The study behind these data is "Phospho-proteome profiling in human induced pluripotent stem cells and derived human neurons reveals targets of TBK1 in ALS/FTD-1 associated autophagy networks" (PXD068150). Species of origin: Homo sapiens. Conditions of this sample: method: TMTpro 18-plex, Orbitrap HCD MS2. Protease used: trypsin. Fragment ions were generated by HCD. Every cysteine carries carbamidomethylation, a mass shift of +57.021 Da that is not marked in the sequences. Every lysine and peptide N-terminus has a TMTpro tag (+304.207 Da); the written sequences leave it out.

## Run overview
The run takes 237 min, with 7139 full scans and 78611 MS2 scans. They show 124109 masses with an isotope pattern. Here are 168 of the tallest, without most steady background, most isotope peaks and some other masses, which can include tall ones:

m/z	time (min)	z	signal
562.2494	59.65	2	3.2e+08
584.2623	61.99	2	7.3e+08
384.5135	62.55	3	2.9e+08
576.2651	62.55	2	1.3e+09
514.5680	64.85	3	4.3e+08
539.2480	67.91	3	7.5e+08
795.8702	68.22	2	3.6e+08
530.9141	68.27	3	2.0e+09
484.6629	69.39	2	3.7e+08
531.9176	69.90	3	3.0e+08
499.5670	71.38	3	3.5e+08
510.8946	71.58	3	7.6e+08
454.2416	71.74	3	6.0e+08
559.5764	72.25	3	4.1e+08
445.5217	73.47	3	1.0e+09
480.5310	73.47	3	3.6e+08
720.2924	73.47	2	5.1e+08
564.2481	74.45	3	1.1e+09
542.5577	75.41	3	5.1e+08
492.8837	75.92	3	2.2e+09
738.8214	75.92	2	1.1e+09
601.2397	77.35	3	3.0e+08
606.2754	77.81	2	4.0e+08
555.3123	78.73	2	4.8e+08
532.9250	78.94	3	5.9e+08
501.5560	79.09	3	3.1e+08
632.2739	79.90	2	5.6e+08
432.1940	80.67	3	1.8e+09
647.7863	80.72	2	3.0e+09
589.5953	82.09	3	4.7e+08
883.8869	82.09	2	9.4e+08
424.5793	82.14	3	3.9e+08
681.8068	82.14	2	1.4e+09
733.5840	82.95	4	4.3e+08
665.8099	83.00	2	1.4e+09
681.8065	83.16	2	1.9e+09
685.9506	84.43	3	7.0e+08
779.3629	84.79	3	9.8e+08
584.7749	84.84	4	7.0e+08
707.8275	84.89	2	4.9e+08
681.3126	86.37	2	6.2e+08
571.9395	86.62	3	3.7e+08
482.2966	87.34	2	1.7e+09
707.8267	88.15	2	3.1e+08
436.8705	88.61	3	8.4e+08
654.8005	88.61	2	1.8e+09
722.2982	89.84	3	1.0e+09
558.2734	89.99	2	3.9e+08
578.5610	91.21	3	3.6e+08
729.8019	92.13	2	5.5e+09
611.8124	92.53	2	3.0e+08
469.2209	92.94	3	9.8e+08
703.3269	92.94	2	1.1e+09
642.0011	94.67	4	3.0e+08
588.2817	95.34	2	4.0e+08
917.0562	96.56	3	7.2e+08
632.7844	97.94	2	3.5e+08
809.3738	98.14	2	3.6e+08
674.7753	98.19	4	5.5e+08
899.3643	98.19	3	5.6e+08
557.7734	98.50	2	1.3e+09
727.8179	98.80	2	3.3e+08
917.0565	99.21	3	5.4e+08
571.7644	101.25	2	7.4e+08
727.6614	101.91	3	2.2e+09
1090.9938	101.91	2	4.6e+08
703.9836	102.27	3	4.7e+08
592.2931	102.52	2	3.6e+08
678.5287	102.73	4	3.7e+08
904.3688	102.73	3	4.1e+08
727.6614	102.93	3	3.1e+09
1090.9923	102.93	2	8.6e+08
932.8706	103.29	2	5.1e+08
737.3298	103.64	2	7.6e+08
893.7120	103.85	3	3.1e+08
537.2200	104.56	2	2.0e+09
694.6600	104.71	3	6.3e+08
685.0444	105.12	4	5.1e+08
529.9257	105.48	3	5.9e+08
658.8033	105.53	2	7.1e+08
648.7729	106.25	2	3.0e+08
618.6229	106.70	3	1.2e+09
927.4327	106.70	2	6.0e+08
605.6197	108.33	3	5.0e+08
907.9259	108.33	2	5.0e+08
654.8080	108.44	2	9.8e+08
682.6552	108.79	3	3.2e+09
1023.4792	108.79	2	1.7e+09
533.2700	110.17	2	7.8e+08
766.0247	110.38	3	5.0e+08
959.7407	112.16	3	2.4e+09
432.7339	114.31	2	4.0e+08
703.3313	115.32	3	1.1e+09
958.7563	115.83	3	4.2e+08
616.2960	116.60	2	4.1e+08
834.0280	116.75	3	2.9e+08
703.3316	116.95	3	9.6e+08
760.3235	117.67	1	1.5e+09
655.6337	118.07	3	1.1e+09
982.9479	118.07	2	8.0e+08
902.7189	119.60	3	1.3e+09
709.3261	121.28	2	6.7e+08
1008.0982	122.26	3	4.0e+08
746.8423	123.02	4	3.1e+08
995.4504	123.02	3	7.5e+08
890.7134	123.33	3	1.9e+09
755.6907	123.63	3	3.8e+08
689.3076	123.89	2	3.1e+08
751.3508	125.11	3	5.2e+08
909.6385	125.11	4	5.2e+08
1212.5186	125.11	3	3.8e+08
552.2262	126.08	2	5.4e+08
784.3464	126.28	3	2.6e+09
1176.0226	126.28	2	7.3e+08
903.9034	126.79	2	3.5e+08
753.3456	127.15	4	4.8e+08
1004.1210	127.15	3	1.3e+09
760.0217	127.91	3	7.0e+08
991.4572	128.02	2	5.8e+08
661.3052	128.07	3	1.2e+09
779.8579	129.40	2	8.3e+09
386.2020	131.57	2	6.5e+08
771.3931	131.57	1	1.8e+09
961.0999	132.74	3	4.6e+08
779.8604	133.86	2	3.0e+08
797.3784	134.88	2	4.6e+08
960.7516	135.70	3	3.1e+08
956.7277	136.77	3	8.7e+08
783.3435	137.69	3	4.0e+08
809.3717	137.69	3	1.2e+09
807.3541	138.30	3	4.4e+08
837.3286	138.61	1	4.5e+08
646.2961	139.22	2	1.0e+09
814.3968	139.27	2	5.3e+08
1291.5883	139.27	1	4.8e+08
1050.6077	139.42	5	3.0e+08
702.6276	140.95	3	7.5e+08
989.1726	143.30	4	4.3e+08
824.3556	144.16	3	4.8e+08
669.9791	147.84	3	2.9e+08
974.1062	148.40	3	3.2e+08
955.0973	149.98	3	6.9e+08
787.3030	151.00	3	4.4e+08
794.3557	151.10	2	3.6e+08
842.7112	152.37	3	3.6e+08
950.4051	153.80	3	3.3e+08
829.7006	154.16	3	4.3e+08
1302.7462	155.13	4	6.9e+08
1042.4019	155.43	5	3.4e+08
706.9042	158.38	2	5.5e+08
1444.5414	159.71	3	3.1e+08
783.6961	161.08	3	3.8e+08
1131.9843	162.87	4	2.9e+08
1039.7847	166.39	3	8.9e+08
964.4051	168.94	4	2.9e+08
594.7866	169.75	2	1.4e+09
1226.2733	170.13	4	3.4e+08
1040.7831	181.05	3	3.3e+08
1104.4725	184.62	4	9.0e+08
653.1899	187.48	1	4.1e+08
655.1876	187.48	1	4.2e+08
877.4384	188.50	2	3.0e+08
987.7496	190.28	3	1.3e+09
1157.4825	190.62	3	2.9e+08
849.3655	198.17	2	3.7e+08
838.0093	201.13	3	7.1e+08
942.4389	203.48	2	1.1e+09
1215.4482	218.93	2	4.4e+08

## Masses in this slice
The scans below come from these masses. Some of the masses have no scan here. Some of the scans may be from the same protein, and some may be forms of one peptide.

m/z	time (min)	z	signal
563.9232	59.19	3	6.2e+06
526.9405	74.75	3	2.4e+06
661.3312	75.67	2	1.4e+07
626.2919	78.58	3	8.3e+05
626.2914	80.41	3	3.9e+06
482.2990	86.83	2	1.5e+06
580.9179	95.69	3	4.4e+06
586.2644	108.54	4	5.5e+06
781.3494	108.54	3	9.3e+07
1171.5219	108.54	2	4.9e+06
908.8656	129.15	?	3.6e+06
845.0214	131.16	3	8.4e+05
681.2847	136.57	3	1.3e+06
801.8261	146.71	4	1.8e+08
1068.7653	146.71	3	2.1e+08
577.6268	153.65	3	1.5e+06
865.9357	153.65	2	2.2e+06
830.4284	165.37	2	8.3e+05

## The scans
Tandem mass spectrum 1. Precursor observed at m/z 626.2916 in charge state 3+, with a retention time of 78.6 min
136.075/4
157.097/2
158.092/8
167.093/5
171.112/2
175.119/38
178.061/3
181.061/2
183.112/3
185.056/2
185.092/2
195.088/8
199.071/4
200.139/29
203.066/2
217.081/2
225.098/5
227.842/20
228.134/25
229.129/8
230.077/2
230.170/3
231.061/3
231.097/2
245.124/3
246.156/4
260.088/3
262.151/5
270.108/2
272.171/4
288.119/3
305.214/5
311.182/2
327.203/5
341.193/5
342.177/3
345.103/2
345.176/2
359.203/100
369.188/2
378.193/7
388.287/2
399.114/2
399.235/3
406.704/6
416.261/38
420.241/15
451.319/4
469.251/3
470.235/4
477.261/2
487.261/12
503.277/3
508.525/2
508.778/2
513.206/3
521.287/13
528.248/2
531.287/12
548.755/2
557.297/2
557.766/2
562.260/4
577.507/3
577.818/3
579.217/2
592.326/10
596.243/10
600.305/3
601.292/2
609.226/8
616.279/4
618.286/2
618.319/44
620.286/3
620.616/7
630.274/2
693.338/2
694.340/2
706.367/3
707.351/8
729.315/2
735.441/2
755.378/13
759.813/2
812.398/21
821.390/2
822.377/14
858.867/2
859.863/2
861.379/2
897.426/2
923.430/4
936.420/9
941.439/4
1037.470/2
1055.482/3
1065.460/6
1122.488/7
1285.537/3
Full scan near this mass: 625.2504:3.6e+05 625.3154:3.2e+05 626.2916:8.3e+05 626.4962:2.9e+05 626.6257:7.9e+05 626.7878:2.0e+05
Top hit: DTAN(+0.98)DNEGHSDGLAR
Match confidence: very strong
From: E3 ubiquitin-protein ligase Praja-1 (PJA1, Q8NG27)
Annotated peaks: 158.092 y1-NH3; 167.093 internal-GH-CO; 171.112 internal-GL; 175.119 y1; 185.056 internal-SD-H2O; 195.088 internal-GH; 203.066 internal-SD; 225.098 internal-HS; 229.129 y2-NH3; 230.077 internal-DN; 231.061 internal-N(+0.98)D; 246.156 y2; 260.088 internal-SDG; 270.108 internal-TAN(+0.98)-H2O; 288.119 internal-TAN(+0.98); 305.214 cleaved tag; 345.103 internal-N(+0.98)DN; 369.188 y7-H2O++; 378.193 y7++; 399.235 y4-NH3; 406.704 y8++; 416.261 y4; 420.241 b1; 503.277 b2-H2O; 521.287 b2; 528.248 y10++; 531.287 y5; 592.326 b3; 600.305 y6-H2O; 601.292 y6-NH3; 618.319 y6; 620.286 prec-H2O+++; 620.616 prec-NH3+++; 630.274 b9++; 707.351 b4; 729.315 y14++; 755.378 y7; 759.813 b12++; 812.398 y8; 822.377 b5; 923.430 y9-H2O; 936.420 b6; 941.439 y9; 1037.470 y10-H2O; 1055.482 y10; 1065.460 b7; 1122.488 b8; 1285.537 y12

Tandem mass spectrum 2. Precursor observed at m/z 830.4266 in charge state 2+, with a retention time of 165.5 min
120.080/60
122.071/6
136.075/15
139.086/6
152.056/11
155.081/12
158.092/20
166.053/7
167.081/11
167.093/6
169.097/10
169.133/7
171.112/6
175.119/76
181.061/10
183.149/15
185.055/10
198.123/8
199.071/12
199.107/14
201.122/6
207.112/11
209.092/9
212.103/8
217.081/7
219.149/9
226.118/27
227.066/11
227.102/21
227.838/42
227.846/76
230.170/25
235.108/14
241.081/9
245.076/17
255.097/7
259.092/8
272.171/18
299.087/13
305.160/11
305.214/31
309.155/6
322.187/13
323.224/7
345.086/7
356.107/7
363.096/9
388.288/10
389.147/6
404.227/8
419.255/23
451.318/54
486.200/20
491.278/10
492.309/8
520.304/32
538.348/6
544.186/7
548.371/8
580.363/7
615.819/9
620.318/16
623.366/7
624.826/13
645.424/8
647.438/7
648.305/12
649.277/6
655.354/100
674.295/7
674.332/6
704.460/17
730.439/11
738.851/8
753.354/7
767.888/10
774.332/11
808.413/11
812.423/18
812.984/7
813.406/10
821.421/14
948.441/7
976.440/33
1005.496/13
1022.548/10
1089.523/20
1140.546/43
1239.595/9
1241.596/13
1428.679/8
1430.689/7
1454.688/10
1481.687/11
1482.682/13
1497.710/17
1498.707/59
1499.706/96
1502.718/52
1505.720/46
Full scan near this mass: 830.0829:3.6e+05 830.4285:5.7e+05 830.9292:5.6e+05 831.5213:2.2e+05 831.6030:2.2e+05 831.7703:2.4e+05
Top hit: NTPLCDSFVFR
Match confidence: very strong
From: Fatty acid CoA ligase Acsl3 (ACSL3, O95573)
Annotated peaks: 120.080 immonium F; 158.092 y1-NH3; 175.119 y1; 305.160 y2-NH3; 305.214 cleaved tag; 322.187 y2; 345.086 internal-CDS-H2O; 363.096 internal-CDS; 389.147 internal-LCD; 404.227 y3-NH3; 419.255 b1; 486.200 internal-PLCD; 492.309 a2; 520.304 b2; 655.354 y5; 730.439 b4; 753.354 y6-NH3; 821.421 prec-H2O++; 1005.496 b6; 1140.546 y9; 1239.595 b8; 1241.596 y10

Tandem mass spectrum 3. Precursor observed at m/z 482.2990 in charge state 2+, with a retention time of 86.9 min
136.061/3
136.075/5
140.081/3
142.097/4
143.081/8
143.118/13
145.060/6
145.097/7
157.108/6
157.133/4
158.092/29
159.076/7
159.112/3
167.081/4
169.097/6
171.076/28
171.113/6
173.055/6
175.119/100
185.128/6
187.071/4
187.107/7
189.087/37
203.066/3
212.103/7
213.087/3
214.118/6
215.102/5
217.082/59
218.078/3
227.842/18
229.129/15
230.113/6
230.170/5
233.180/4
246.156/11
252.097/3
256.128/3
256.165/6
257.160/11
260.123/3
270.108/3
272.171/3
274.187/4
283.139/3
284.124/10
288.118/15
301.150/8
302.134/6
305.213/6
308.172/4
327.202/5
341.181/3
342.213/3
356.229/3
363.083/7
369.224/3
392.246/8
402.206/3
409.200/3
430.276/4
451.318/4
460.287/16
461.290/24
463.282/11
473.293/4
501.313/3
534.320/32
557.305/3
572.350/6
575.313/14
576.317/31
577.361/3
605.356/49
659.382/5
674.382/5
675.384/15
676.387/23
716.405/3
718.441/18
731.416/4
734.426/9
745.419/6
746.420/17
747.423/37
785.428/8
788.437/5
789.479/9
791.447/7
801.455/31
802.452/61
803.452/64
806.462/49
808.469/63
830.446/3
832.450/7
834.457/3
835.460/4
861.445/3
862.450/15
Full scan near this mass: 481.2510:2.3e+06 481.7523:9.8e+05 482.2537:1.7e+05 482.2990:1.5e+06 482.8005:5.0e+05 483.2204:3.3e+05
Top hit: SAAALAR
Match confidence: very strong
From: Protein FAM83H (FAM83H, Q6ZRV2) (or a close relative)
Annotated peaks: 157.108 y1-H2O; 158.092 y1-NH3; 175.119 y1; 214.118 internal-AAA; 229.129 y2-NH3; 246.156 y2; 256.165 internal-AAL; 305.213 cleaved tag; 327.202 internal-AAAL; 342.213 y3-NH3; 392.246 b1; 430.276 y4; 463.282 b2; 473.293 prec-H2O++; 501.313 y5; 534.320 b3; 572.350 y6; 577.361 a4; 605.356 b4; 718.441 b5; 789.479 b6

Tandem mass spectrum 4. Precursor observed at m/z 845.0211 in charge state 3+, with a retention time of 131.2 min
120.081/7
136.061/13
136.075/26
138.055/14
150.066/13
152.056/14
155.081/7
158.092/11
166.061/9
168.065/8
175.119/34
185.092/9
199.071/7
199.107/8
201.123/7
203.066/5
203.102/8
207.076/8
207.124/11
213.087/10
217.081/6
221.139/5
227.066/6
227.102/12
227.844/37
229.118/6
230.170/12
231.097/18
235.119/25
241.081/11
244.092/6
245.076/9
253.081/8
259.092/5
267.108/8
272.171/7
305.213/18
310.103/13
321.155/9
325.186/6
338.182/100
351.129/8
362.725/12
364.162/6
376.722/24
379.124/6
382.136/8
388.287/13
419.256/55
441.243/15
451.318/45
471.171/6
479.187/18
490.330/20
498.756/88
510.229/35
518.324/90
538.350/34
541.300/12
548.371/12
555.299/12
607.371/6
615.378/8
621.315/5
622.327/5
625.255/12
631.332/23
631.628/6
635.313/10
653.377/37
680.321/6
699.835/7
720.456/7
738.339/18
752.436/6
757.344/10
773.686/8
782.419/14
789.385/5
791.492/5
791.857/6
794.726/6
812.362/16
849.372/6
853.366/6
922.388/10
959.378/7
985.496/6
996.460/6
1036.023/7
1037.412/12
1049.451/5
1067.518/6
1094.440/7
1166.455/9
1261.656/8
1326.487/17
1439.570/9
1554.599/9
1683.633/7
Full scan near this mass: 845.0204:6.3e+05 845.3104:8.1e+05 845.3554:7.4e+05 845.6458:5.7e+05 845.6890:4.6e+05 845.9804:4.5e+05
Top hit: NVPHEDICEDS(+79.97)DIDGDYR
Match confidence: very strong
From: Importin subunit alpha-3 (KPNA4, O00629)
Annotated peaks: 136.075 immonium Y; 158.092 y1-NH3; 175.119 y1; 201.123 internal-DI-CO; 207.124 internal-PH-CO; 217.081 internal-ED-CO; 227.066 internal-ED-H2O; 229.118 internal-DI; 235.119 internal-PH; 245.076 internal-ED; 267.108 internal-HE; 305.213 cleaved tag; 321.155 y2-NH3; 338.182 y2; 364.162 internal-PHE; 376.722 b4++; 382.136 internal-HED; 419.256 b1; 441.243 b5++; 479.187 internal-PHED; 490.330 a2; 498.756 b6++; 510.229 y4; 518.324 b2; 555.299 b7++; 615.378 b3; 625.255 y5; 635.313 b8++; 699.835 b9++; 738.339 y6; 752.436 b4; 757.344 b10++; 791.857 b11-H3PO4++; 812.362 prec-H3PO4+++; 849.372 b12-H3PO4++; 853.366 y7; 922.388 y8-H3PO4; 959.378 y16-H3PO4++; 1037.412 y9-H3PO4; 1049.451 b16-H3PO4++; 1166.455 y10-H3PO4; 1326.487 y11-H3PO4; 1439.570 y12-H3PO4; 1554.599 y13-H3PO4; 1683.633 y14-H3PO4

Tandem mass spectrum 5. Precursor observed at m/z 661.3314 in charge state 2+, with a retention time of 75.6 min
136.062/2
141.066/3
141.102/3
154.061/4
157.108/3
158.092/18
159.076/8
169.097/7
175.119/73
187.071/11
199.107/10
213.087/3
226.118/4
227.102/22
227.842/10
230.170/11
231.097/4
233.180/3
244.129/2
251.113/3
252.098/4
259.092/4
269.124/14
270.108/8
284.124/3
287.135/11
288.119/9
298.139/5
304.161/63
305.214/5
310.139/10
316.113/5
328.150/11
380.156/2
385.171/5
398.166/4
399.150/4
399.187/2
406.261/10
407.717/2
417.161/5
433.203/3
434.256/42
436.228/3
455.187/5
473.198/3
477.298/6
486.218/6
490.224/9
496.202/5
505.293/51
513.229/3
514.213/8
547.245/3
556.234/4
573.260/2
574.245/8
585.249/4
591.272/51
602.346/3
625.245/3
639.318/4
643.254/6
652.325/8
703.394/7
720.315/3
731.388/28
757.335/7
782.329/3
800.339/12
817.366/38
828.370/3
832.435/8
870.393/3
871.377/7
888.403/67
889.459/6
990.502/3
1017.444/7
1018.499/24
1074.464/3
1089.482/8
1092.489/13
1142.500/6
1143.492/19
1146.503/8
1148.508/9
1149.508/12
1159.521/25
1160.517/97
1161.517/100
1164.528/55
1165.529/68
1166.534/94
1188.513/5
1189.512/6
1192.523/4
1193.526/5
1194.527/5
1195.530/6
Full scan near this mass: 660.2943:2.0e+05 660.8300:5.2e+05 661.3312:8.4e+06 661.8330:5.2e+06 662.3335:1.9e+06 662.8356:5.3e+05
Top hit: EAPETGEER
Match confidence: very strong
From: Nucleolar protein 9 (NOP9, Q86U38)
Annotated peaks: 157.108 y1-H2O; 158.092 y1-NH3; 175.119 y1; 270.108 internal-ETG-H2O; 287.135 y2-NH3; 288.119 internal-ETG; 298.139 internal-APE; 304.161 y2; 305.214 cleaved tag; 310.139 internal-PET-H2O; 316.113 internal-GEE; 328.150 internal-PET; 385.171 internal-PETG; 399.187 internal-APET; 406.261 a1; 417.161 internal-ETGE; 433.203 y3; 434.256 b1; 473.198 y4-NH3; 477.298 a2; 490.224 y4; 505.293 b2; 514.213 internal-PETGE; 573.260 y5-H2O; 574.245 y5-NH3; 591.272 y5; 602.346 b3; 643.254 internal-PETGEE; 652.325 prec-H2O++; 703.394 a4; 720.315 y6; 731.388 b4; 800.339 y7-NH3; 817.366 y7; 832.435 b5; 870.393 y8-H2O; 871.377 y8-NH3; 888.403 y8; 889.459 b6; 990.502 a7; 1018.499 b7

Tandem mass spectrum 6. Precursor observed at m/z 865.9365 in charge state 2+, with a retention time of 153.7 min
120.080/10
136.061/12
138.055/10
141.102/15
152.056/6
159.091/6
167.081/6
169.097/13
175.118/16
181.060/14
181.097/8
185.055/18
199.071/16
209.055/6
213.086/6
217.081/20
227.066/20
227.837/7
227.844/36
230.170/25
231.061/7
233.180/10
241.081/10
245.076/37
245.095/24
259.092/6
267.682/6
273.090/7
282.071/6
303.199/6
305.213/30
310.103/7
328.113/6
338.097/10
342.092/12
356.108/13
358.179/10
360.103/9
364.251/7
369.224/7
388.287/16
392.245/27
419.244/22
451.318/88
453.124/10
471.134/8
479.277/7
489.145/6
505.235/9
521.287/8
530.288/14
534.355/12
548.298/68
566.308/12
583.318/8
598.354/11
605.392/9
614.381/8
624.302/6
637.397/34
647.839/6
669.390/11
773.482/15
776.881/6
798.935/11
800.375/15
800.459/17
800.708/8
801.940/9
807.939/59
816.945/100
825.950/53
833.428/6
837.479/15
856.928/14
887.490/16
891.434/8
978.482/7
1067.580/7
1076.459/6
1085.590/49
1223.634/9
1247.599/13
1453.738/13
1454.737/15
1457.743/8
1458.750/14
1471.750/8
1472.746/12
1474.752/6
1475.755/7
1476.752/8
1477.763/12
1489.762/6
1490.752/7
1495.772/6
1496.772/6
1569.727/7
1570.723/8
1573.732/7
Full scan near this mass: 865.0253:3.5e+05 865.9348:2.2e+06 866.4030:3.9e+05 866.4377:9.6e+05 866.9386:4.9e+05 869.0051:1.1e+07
Top hit: SSS(+79.97)PTSYWK
Match confidence: strong
Other possibilities: SSSPT(+79.97)SYWK, very weak
From: Unconventional myosin-XVIIIa (MYO18A, Q92614)
Annotated peaks, taking the likeliest candidate: 159.091 immonium W; 305.213 cleaved tag; 364.251 a1; 392.245 b1; 451.318 y1; 479.277 b2; 548.298 b3-H3PO4; 637.397 y2; 800.459 y3; 816.945 prec-H3PO4++; 833.428 b6-H3PO4; 856.928 prec-H2O++; 887.490 y4; 1067.580 y6-H2O; 1076.459 b7-H2O; 1085.590 y6

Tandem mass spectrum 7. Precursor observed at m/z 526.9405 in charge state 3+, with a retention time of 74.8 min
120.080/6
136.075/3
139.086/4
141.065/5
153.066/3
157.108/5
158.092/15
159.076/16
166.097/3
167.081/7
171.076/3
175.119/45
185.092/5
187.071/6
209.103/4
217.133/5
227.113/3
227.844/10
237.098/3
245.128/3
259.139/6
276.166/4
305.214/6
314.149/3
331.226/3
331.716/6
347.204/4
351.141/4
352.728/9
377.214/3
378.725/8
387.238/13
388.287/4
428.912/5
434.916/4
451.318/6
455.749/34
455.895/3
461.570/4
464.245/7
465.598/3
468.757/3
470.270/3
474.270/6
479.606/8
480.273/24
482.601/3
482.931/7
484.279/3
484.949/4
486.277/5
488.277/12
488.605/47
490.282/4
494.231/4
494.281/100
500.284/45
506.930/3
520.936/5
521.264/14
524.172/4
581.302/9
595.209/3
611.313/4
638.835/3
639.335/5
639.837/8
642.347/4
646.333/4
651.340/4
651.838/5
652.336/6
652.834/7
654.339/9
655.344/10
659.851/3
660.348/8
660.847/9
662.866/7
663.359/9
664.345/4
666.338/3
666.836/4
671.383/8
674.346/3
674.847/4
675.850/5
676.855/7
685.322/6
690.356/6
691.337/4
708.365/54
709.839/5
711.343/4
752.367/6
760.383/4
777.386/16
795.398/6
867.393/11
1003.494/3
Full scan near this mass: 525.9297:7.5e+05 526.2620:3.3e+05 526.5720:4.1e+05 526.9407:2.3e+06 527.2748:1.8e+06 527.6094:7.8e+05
Top hit: RSRS(+79.97)PFSTTR
Match confidence: very strong
From: E3 ubiquitin-protein ligase Praja-1 (PJA1, Q8NG27)
Annotated peaks: 120.080 immonium F; 157.108 y1-H2O; 158.092 y1-NH3; 175.119 y1; 259.139 y2-NH3; 276.166 y2; 305.214 cleaved tag; 352.728 b3++; 377.214 y3; 387.238 b4-H3PO4++; 464.245 y4; 494.281 prec-H3PO4+++; 520.936 prec-H2O+++; 521.264 prec-NH3+++; 611.313 y5; 690.356 y6-H2O; 691.337 y6-NH3; 708.365 y6; 777.386 y7-H3PO4

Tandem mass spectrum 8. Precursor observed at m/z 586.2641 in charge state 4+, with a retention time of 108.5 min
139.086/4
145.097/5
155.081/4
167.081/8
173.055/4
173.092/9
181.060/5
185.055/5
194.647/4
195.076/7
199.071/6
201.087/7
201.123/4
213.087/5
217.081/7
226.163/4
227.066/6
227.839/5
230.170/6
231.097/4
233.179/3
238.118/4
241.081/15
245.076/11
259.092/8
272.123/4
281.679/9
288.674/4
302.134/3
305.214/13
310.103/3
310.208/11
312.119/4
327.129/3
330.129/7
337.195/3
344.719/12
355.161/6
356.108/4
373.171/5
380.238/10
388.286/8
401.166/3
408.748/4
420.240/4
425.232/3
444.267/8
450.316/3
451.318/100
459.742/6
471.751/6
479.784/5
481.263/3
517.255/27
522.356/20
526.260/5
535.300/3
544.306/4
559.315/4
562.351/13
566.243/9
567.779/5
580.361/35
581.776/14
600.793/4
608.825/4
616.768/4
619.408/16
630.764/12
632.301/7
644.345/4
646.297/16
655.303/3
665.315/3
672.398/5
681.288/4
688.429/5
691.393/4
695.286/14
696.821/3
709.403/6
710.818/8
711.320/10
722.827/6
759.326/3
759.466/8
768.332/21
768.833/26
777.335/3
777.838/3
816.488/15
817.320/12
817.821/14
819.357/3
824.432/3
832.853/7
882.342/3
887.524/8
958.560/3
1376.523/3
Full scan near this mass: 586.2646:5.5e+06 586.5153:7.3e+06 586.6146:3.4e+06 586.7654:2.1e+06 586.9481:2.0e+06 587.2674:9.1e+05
Top hit: DRICS(+79.97)DEEEDEEK
Match confidence: very strong
From: Ubinuclein-1 (UBN1, Q9NPG3)
Annotated peaks: 217.081 internal-DE-CO; 226.163 y1++; 227.066 internal-DE-H2O; 231.097 internal-EE-CO; 241.081 internal-EE-H2O; 245.076 internal-DE; 259.092 internal-EE; 281.679 y2-H2O++; 288.674 b2++; 305.214 cleaved tag; 420.240 b1; 425.232 b4++; 451.318 y1; 459.742 b5-H3PO4++; 517.255 b6-H3PO4++; 559.315 b2-NH3; 562.351 y2-H2O; 566.243 b6++; 580.361 y2; 581.776 b7-H3PO4++; 630.764 b7++; 646.297 b8-H3PO4++; 672.398 b3-NH3; 691.393 y3-H2O; 695.286 b8++; 709.403 y3; 710.818 b9-H3PO4++; 711.320 b9-H3PO4++ 13C; 768.332 b10-H3PO4++; 768.833 b10-H3PO4++ 13C; 817.320 b10++; 817.821 b10++ 13C; 824.432 y4; 832.853 b11-H3PO4++

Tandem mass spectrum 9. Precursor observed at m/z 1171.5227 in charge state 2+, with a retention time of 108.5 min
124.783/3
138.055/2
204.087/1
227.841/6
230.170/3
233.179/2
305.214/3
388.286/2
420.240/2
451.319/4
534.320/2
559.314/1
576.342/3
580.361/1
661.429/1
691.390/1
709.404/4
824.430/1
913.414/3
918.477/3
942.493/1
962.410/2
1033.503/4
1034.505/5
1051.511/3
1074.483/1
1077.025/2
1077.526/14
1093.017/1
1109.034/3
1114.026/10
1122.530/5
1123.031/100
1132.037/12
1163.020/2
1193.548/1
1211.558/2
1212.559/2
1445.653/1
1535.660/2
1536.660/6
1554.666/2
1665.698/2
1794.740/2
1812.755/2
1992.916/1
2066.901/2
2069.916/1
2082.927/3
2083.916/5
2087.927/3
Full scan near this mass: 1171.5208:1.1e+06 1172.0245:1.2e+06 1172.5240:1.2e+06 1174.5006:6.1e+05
Same neutral mass as scan 8, at another charge and at about the same time. Recurring here: that scan's b1, y1, y2, y3 and y4.
Top hit: DRICS(+79.97)DEEEDEEK
Match confidence: very strong
From: Ubinuclein-1 (UBN1, Q9NPG3)
Annotated peaks: 305.214 cleaved tag; 420.240 b1; 451.319 y1; 559.314 b2-NH3; 576.342 b2; 580.361 y2; 661.429 a3; 691.390 y3-H2O; 709.404 y3; 824.430 y4; 918.477 b5-H3PO4; 1033.503 b6-H3PO4; 1034.505 b6-H3PO4 13C; 1122.530 prec-H3PO4++; 1193.548 y7-H2O; 1211.558 y7; 1212.559 y7 13C; 1535.660 b10-H3PO4

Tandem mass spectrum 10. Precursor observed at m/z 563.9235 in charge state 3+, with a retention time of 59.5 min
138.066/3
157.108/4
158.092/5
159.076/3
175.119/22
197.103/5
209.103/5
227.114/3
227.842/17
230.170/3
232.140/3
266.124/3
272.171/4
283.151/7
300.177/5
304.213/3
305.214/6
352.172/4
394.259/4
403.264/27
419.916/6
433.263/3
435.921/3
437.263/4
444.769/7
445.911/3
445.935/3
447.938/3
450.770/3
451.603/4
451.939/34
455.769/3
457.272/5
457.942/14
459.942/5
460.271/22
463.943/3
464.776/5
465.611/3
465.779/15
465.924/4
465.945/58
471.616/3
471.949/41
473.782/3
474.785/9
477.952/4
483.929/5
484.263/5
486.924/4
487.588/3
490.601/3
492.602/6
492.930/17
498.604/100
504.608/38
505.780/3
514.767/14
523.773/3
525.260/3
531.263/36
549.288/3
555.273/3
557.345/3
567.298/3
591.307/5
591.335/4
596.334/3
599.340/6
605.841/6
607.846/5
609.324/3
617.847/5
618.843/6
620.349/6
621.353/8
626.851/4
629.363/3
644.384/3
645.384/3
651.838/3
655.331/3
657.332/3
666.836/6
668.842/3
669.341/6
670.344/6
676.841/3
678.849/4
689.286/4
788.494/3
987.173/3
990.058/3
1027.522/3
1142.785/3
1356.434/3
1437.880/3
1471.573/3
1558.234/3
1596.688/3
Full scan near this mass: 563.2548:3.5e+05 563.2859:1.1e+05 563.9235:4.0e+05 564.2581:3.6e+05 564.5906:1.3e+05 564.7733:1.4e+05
Top hit: no reliable match

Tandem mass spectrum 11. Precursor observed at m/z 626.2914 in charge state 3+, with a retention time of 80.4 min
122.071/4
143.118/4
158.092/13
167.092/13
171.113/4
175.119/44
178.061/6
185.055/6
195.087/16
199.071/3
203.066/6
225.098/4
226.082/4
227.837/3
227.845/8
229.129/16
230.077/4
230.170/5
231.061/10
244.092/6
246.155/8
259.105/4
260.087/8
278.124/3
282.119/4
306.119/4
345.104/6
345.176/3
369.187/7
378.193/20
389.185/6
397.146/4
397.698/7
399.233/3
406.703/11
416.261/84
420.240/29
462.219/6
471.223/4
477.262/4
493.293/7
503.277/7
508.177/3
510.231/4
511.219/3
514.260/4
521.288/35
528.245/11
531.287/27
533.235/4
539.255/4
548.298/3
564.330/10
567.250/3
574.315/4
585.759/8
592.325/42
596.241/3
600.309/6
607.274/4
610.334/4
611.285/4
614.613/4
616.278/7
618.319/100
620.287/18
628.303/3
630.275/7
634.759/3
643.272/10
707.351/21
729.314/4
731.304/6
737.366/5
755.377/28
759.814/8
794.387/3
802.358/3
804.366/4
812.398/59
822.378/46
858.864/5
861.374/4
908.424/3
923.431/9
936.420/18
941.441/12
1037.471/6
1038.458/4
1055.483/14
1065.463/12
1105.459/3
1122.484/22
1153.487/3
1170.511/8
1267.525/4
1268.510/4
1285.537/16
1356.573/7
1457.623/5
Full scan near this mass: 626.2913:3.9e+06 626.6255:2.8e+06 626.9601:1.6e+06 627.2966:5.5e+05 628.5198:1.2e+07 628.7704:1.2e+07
Same precursor as scan 1, but 2 min later. Recurring here: that scan's y7++, y8, y8++, y9, y10, y10++, y12 and y14++.
Top hit: DTAN(+0.98)DNEGHSDGLAR
Match confidence: very strong
From: E3 ubiquitin-protein ligase Praja-1 (PJA1, Q8NG27)
Annotated peaks: 143.118 internal-GL-CO; 158.092 y1-NH3; 167.092 internal-GH-CO; 171.113 internal-GL; 175.119 y1; 185.055 internal-SD-H2O; 195.087 internal-GH; 203.066 internal-SD; 225.098 internal-HS; 226.082 internal-NE-H2O; 229.129 y2-NH3; 230.077 internal-DN; 231.061 internal-N(+0.98)D; 244.092 internal-NE; 246.155 y2; 260.087 internal-SDG; 282.119 internal-GHS; 345.104 internal-N(+0.98)DN; 369.187 y7-H2O++; 378.193 y7++; 397.146 internal-GHSD; 397.698 y8-H2O++; 399.233 y4-NH3; 406.703 y8++; 416.261 y4; 420.240 b1; 462.219 y9-H2O++; 471.223 y9++; 493.293 a2; 503.277 b2-H2O; 514.260 y5-NH3; 521.288 b2; 528.245 y10++; 531.287 y5; 564.330 a3; 574.315 b3-H2O; 585.759 y11++; 592.325 b3; 600.309 y6-H2O; 618.319 y6; 620.287 prec-H2O+++; 630.275 b9++; 634.759 y12-NH3++; 643.272 y12++; 707.351 b4; 729.314 y14++; 731.304 b11++; 737.366 y7-H2O; 755.377 y7; 759.814 b12++; 794.387 y8-H2O; 804.366 b5-H2O; 812.398 y8; 822.378 b5; 908.424 a6; 923.431 y9-H2O; 936.420 b6; 941.441 y9; 1037.471 y10-H2O; 1038.458 y10-NH3; 1055.483 y10; 1065.463 b7; 1105.459 b8-NH3; 1122.484 b8; 1153.487 y11-NH3; 1170.511 y11; 1267.525 y12-H2O; 1268.510 y12-NH3; 1285.537 y12; 1356.573 y13; 1457.623 y14

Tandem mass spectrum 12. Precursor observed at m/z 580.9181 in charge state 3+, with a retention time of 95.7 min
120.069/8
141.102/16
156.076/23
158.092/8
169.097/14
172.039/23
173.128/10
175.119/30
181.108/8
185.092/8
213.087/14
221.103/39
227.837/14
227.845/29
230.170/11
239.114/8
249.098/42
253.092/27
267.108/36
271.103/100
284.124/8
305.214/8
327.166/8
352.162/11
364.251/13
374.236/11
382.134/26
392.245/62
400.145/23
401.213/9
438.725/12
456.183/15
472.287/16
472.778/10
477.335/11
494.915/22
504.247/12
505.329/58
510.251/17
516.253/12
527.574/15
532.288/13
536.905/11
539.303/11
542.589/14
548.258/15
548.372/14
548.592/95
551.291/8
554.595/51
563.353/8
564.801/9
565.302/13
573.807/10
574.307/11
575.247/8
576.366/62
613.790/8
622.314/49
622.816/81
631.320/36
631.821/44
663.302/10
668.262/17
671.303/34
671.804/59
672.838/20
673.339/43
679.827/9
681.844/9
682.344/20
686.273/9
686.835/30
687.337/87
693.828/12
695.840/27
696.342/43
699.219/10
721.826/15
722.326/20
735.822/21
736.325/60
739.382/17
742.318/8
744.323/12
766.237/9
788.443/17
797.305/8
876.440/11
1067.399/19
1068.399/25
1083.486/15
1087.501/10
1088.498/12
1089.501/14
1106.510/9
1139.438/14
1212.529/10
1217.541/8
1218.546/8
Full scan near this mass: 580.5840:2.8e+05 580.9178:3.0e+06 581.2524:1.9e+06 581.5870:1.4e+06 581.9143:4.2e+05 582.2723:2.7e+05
Top hit: SLAPDRS(+79.97)DDEHD
Match confidence: very strong
From: Unconventional myosin-XVIIIa (MYO18A, Q92614)
Annotated peaks: 253.092 y2-H2O; 271.103 y2; 284.124 internal-APD; 305.214 cleaved tag; 364.251 a1; 382.134 y3-H2O; 392.245 b1; 400.145 y3; 472.778 b6++; 477.335 a2; 505.329 b2; 548.258 prec-H3PO4+++; 548.372 a3; 564.801 b8-H3PO4++; 576.366 b3; 613.790 b8++; 622.314 b9-H3PO4++; 671.303 b9++; 686.835 b10-H3PO4++; 699.219 y6-H3PO4; 735.822 b10++; 766.237 internal-PDRS(+79.97)DD; 788.443 b5; 1067.399 y9-H3PO4; 1068.399 y9-H3PO4 13C

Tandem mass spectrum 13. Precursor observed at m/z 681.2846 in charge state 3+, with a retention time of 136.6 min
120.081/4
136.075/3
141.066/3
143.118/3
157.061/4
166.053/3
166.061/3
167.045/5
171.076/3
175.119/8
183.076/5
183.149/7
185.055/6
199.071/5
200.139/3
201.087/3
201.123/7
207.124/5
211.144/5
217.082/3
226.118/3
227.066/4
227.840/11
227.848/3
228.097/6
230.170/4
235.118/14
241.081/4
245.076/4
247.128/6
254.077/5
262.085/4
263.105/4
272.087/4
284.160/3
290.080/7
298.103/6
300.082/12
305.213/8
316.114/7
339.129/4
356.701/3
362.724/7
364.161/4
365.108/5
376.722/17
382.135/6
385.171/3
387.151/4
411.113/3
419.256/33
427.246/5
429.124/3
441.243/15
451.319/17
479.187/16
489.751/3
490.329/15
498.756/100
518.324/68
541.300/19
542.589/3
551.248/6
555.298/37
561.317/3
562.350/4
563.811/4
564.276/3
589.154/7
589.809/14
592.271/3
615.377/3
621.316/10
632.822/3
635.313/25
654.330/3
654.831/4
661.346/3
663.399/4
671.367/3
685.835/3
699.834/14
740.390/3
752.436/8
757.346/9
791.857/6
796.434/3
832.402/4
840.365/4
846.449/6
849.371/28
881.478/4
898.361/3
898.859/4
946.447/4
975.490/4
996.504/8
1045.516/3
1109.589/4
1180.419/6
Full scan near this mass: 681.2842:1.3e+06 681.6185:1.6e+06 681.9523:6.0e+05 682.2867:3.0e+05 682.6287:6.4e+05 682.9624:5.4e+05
Relative to scan 4, this peptide measures about 491.21 Da lighter. Recurring here: that scan's b4, b4++, b5++, b6++, b7++, b8++, b9++ and b10++. Moved by the same mass: scan 4's y6 to 247.128 (y2 here).
Top hit: NVPHEDICEDS(+79.97)DID
Match confidence: very strong
From: Importin subunit alpha-3 (KPNA4, O00629)
Annotated peaks: 207.124 internal-PH-CO; 217.082 internal-ED-CO; 227.066 internal-ED-H2O; 235.118 internal-PH; 245.076 internal-ED; 247.128 y2; 262.085 internal-CE-CO; 290.080 internal-CE; 305.213 cleaved tag; 364.161 internal-PHE; 376.722 b4++; 382.135 internal-HED; 419.256 b1; 441.243 b5++; 479.187 internal-PHED; 489.751 b6-H2O++; 490.329 a2; 498.756 b6++; 518.324 b2; 555.298 b7++; 592.271 internal-PHEDI; 615.377 b3; 635.313 b8++; 699.834 b9++; 752.436 b4; 757.346 b10++; 791.857 b11-H3PO4++; 849.371 b12-H3PO4++; 881.478 b5; 898.361 b12++; 898.859 b12++ 13C; 996.504 b6; 1109.589 b7

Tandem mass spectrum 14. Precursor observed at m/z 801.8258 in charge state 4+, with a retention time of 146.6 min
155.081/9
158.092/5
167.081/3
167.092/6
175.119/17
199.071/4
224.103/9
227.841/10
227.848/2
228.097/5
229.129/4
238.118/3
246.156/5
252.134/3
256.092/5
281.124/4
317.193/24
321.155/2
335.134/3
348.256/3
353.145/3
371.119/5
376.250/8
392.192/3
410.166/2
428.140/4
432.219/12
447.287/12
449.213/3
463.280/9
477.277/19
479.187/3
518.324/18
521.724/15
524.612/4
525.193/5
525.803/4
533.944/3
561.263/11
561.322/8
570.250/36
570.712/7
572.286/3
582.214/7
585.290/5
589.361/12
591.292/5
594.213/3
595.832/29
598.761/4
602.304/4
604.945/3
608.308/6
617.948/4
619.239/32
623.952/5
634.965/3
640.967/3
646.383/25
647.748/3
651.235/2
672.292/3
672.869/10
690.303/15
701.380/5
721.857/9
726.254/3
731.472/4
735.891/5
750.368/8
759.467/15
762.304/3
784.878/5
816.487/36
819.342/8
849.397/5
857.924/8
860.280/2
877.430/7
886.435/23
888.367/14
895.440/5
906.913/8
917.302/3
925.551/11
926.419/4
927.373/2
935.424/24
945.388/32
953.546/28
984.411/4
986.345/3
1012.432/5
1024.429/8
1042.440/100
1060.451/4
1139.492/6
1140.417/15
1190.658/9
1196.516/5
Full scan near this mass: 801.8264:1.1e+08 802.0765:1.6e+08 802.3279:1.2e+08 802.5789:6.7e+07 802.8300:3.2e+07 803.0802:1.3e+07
Top hit: AAAAGLGHPAS(+79.97)PGGS(+79.97)EDGPPGS(+79.97)EEEDAAR
Match confidence: very strong
From: AT-rich interactive domain-containing protein 3A (ARID3A, Q99856)
Annotated peaks: 155.081 internal-PG; 158.092 y1-NH3; 175.119 y1; 229.129 y2-NH3; 246.156 y2; 252.134 internal-GPP; 317.193 y3; 348.256 a1; 376.250 b1; 432.219 y4; 447.287 b2; 477.277 b8++; 518.324 b3; 521.724 y10-H3PO4++; 525.803 b9++; 561.263 y5; 561.322 b10++; 570.250 y11-H3PO4++; 570.712 y10++; 589.361 b4; 595.832 b11-H3PO4++; 598.761 y12-H3PO4++; 619.239 y11++; 646.383 b5; 647.748 y12++; 672.292 y6-H2O; 672.869 b13-H3PO4++; 690.303 y6; 701.380 b14-H3PO4++; 721.857 b13++; 731.472 a6; 750.368 b14++; 759.467 b6; 784.878 b15-H3PO4++; 816.487 b7; 819.342 y7; 849.397 b16-H3PO4++; 888.367 y8-H3PO4; 906.913 b17-H3PO4++; 925.551 a8; 935.424 b18-H3PO4++; 945.388 y9-H3PO4; 953.546 b8; 984.411 b18++; 986.345 y8; 1042.440 y10-H3PO4; 1139.492 y11-H3PO4; 1140.417 y10; 1190.658 b11-H3PO4; 1196.516 y12-H3PO4

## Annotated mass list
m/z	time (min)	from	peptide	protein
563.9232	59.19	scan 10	not assigned	-
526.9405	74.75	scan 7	RSRS(+79.97)PFSTTR	PJA1
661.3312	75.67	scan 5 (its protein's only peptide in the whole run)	EAPETGEER	NOP9 (rests on one peptide)
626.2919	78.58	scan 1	DTAN(+0.98)DNEGHSDGLAR	PJA1
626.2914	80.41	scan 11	DTAN(+0.98)DNEGHSDGLAR	PJA1
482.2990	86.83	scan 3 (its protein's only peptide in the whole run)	SAAALAR	FAM83H (or a close relative) (rests on one peptide)
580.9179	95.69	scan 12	SLAPDRS(+79.97)DDEHD	MYO18A
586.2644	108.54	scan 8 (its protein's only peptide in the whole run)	DRICS(+79.97)DEEEDEEK	UBN1 (rests on one peptide)
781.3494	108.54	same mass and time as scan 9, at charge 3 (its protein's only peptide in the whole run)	DRICS(+79.97)DEEEDEEK	UBN1 (rests on one peptide)
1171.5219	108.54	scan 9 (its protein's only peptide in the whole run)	DRICS(+79.97)DEEEDEEK	UBN1 (rests on one peptide)
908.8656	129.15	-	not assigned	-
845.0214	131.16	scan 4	NVPHEDICEDS(+79.97)DIDGDYR	KPNA4
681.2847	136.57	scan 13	NVPHEDICEDS(+79.97)DID	KPNA4
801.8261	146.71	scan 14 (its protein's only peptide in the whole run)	AAAAGLGHPAS(+79.97)PGGS(+79.97)EDGPPGS(+79.97)EEEDAAR	ARID3A (rests on one peptide)
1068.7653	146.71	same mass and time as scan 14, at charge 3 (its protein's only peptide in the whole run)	AAAAGLGHPAS(+79.97)PGGS(+79.97)EDGPPGS(+79.97)EEEDAAR	ARID3A (rests on one peptide)
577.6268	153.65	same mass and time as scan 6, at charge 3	SSS(+79.97)PTSYWK (site uncertain)	MYO18A
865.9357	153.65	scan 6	SSS(+79.97)PTSYWK (site uncertain)	MYO18A
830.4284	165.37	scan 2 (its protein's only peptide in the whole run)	NTPLCDSFVFR	ACSL3 (rests on one peptide)

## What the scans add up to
- Scans 1, 7 and 11: 2 peptides of E3 ubiquitin-protein ligase Praja-1 (PJA1, Q8NG27). These scans cover residues 67-76 and 292-306 of its 643 residues.
- Scans 4 and 13: 2 peptides of Importin subunit alpha-3 (KPNA4, O00629). These scans cover residues 50-67 of its 521 residues.
- Scans 6 and 12: 2 peptides of Unconventional myosin-XVIIIa (MYO18A, Q92614). These scans cover residues 2005-2025 of its 2054 residues.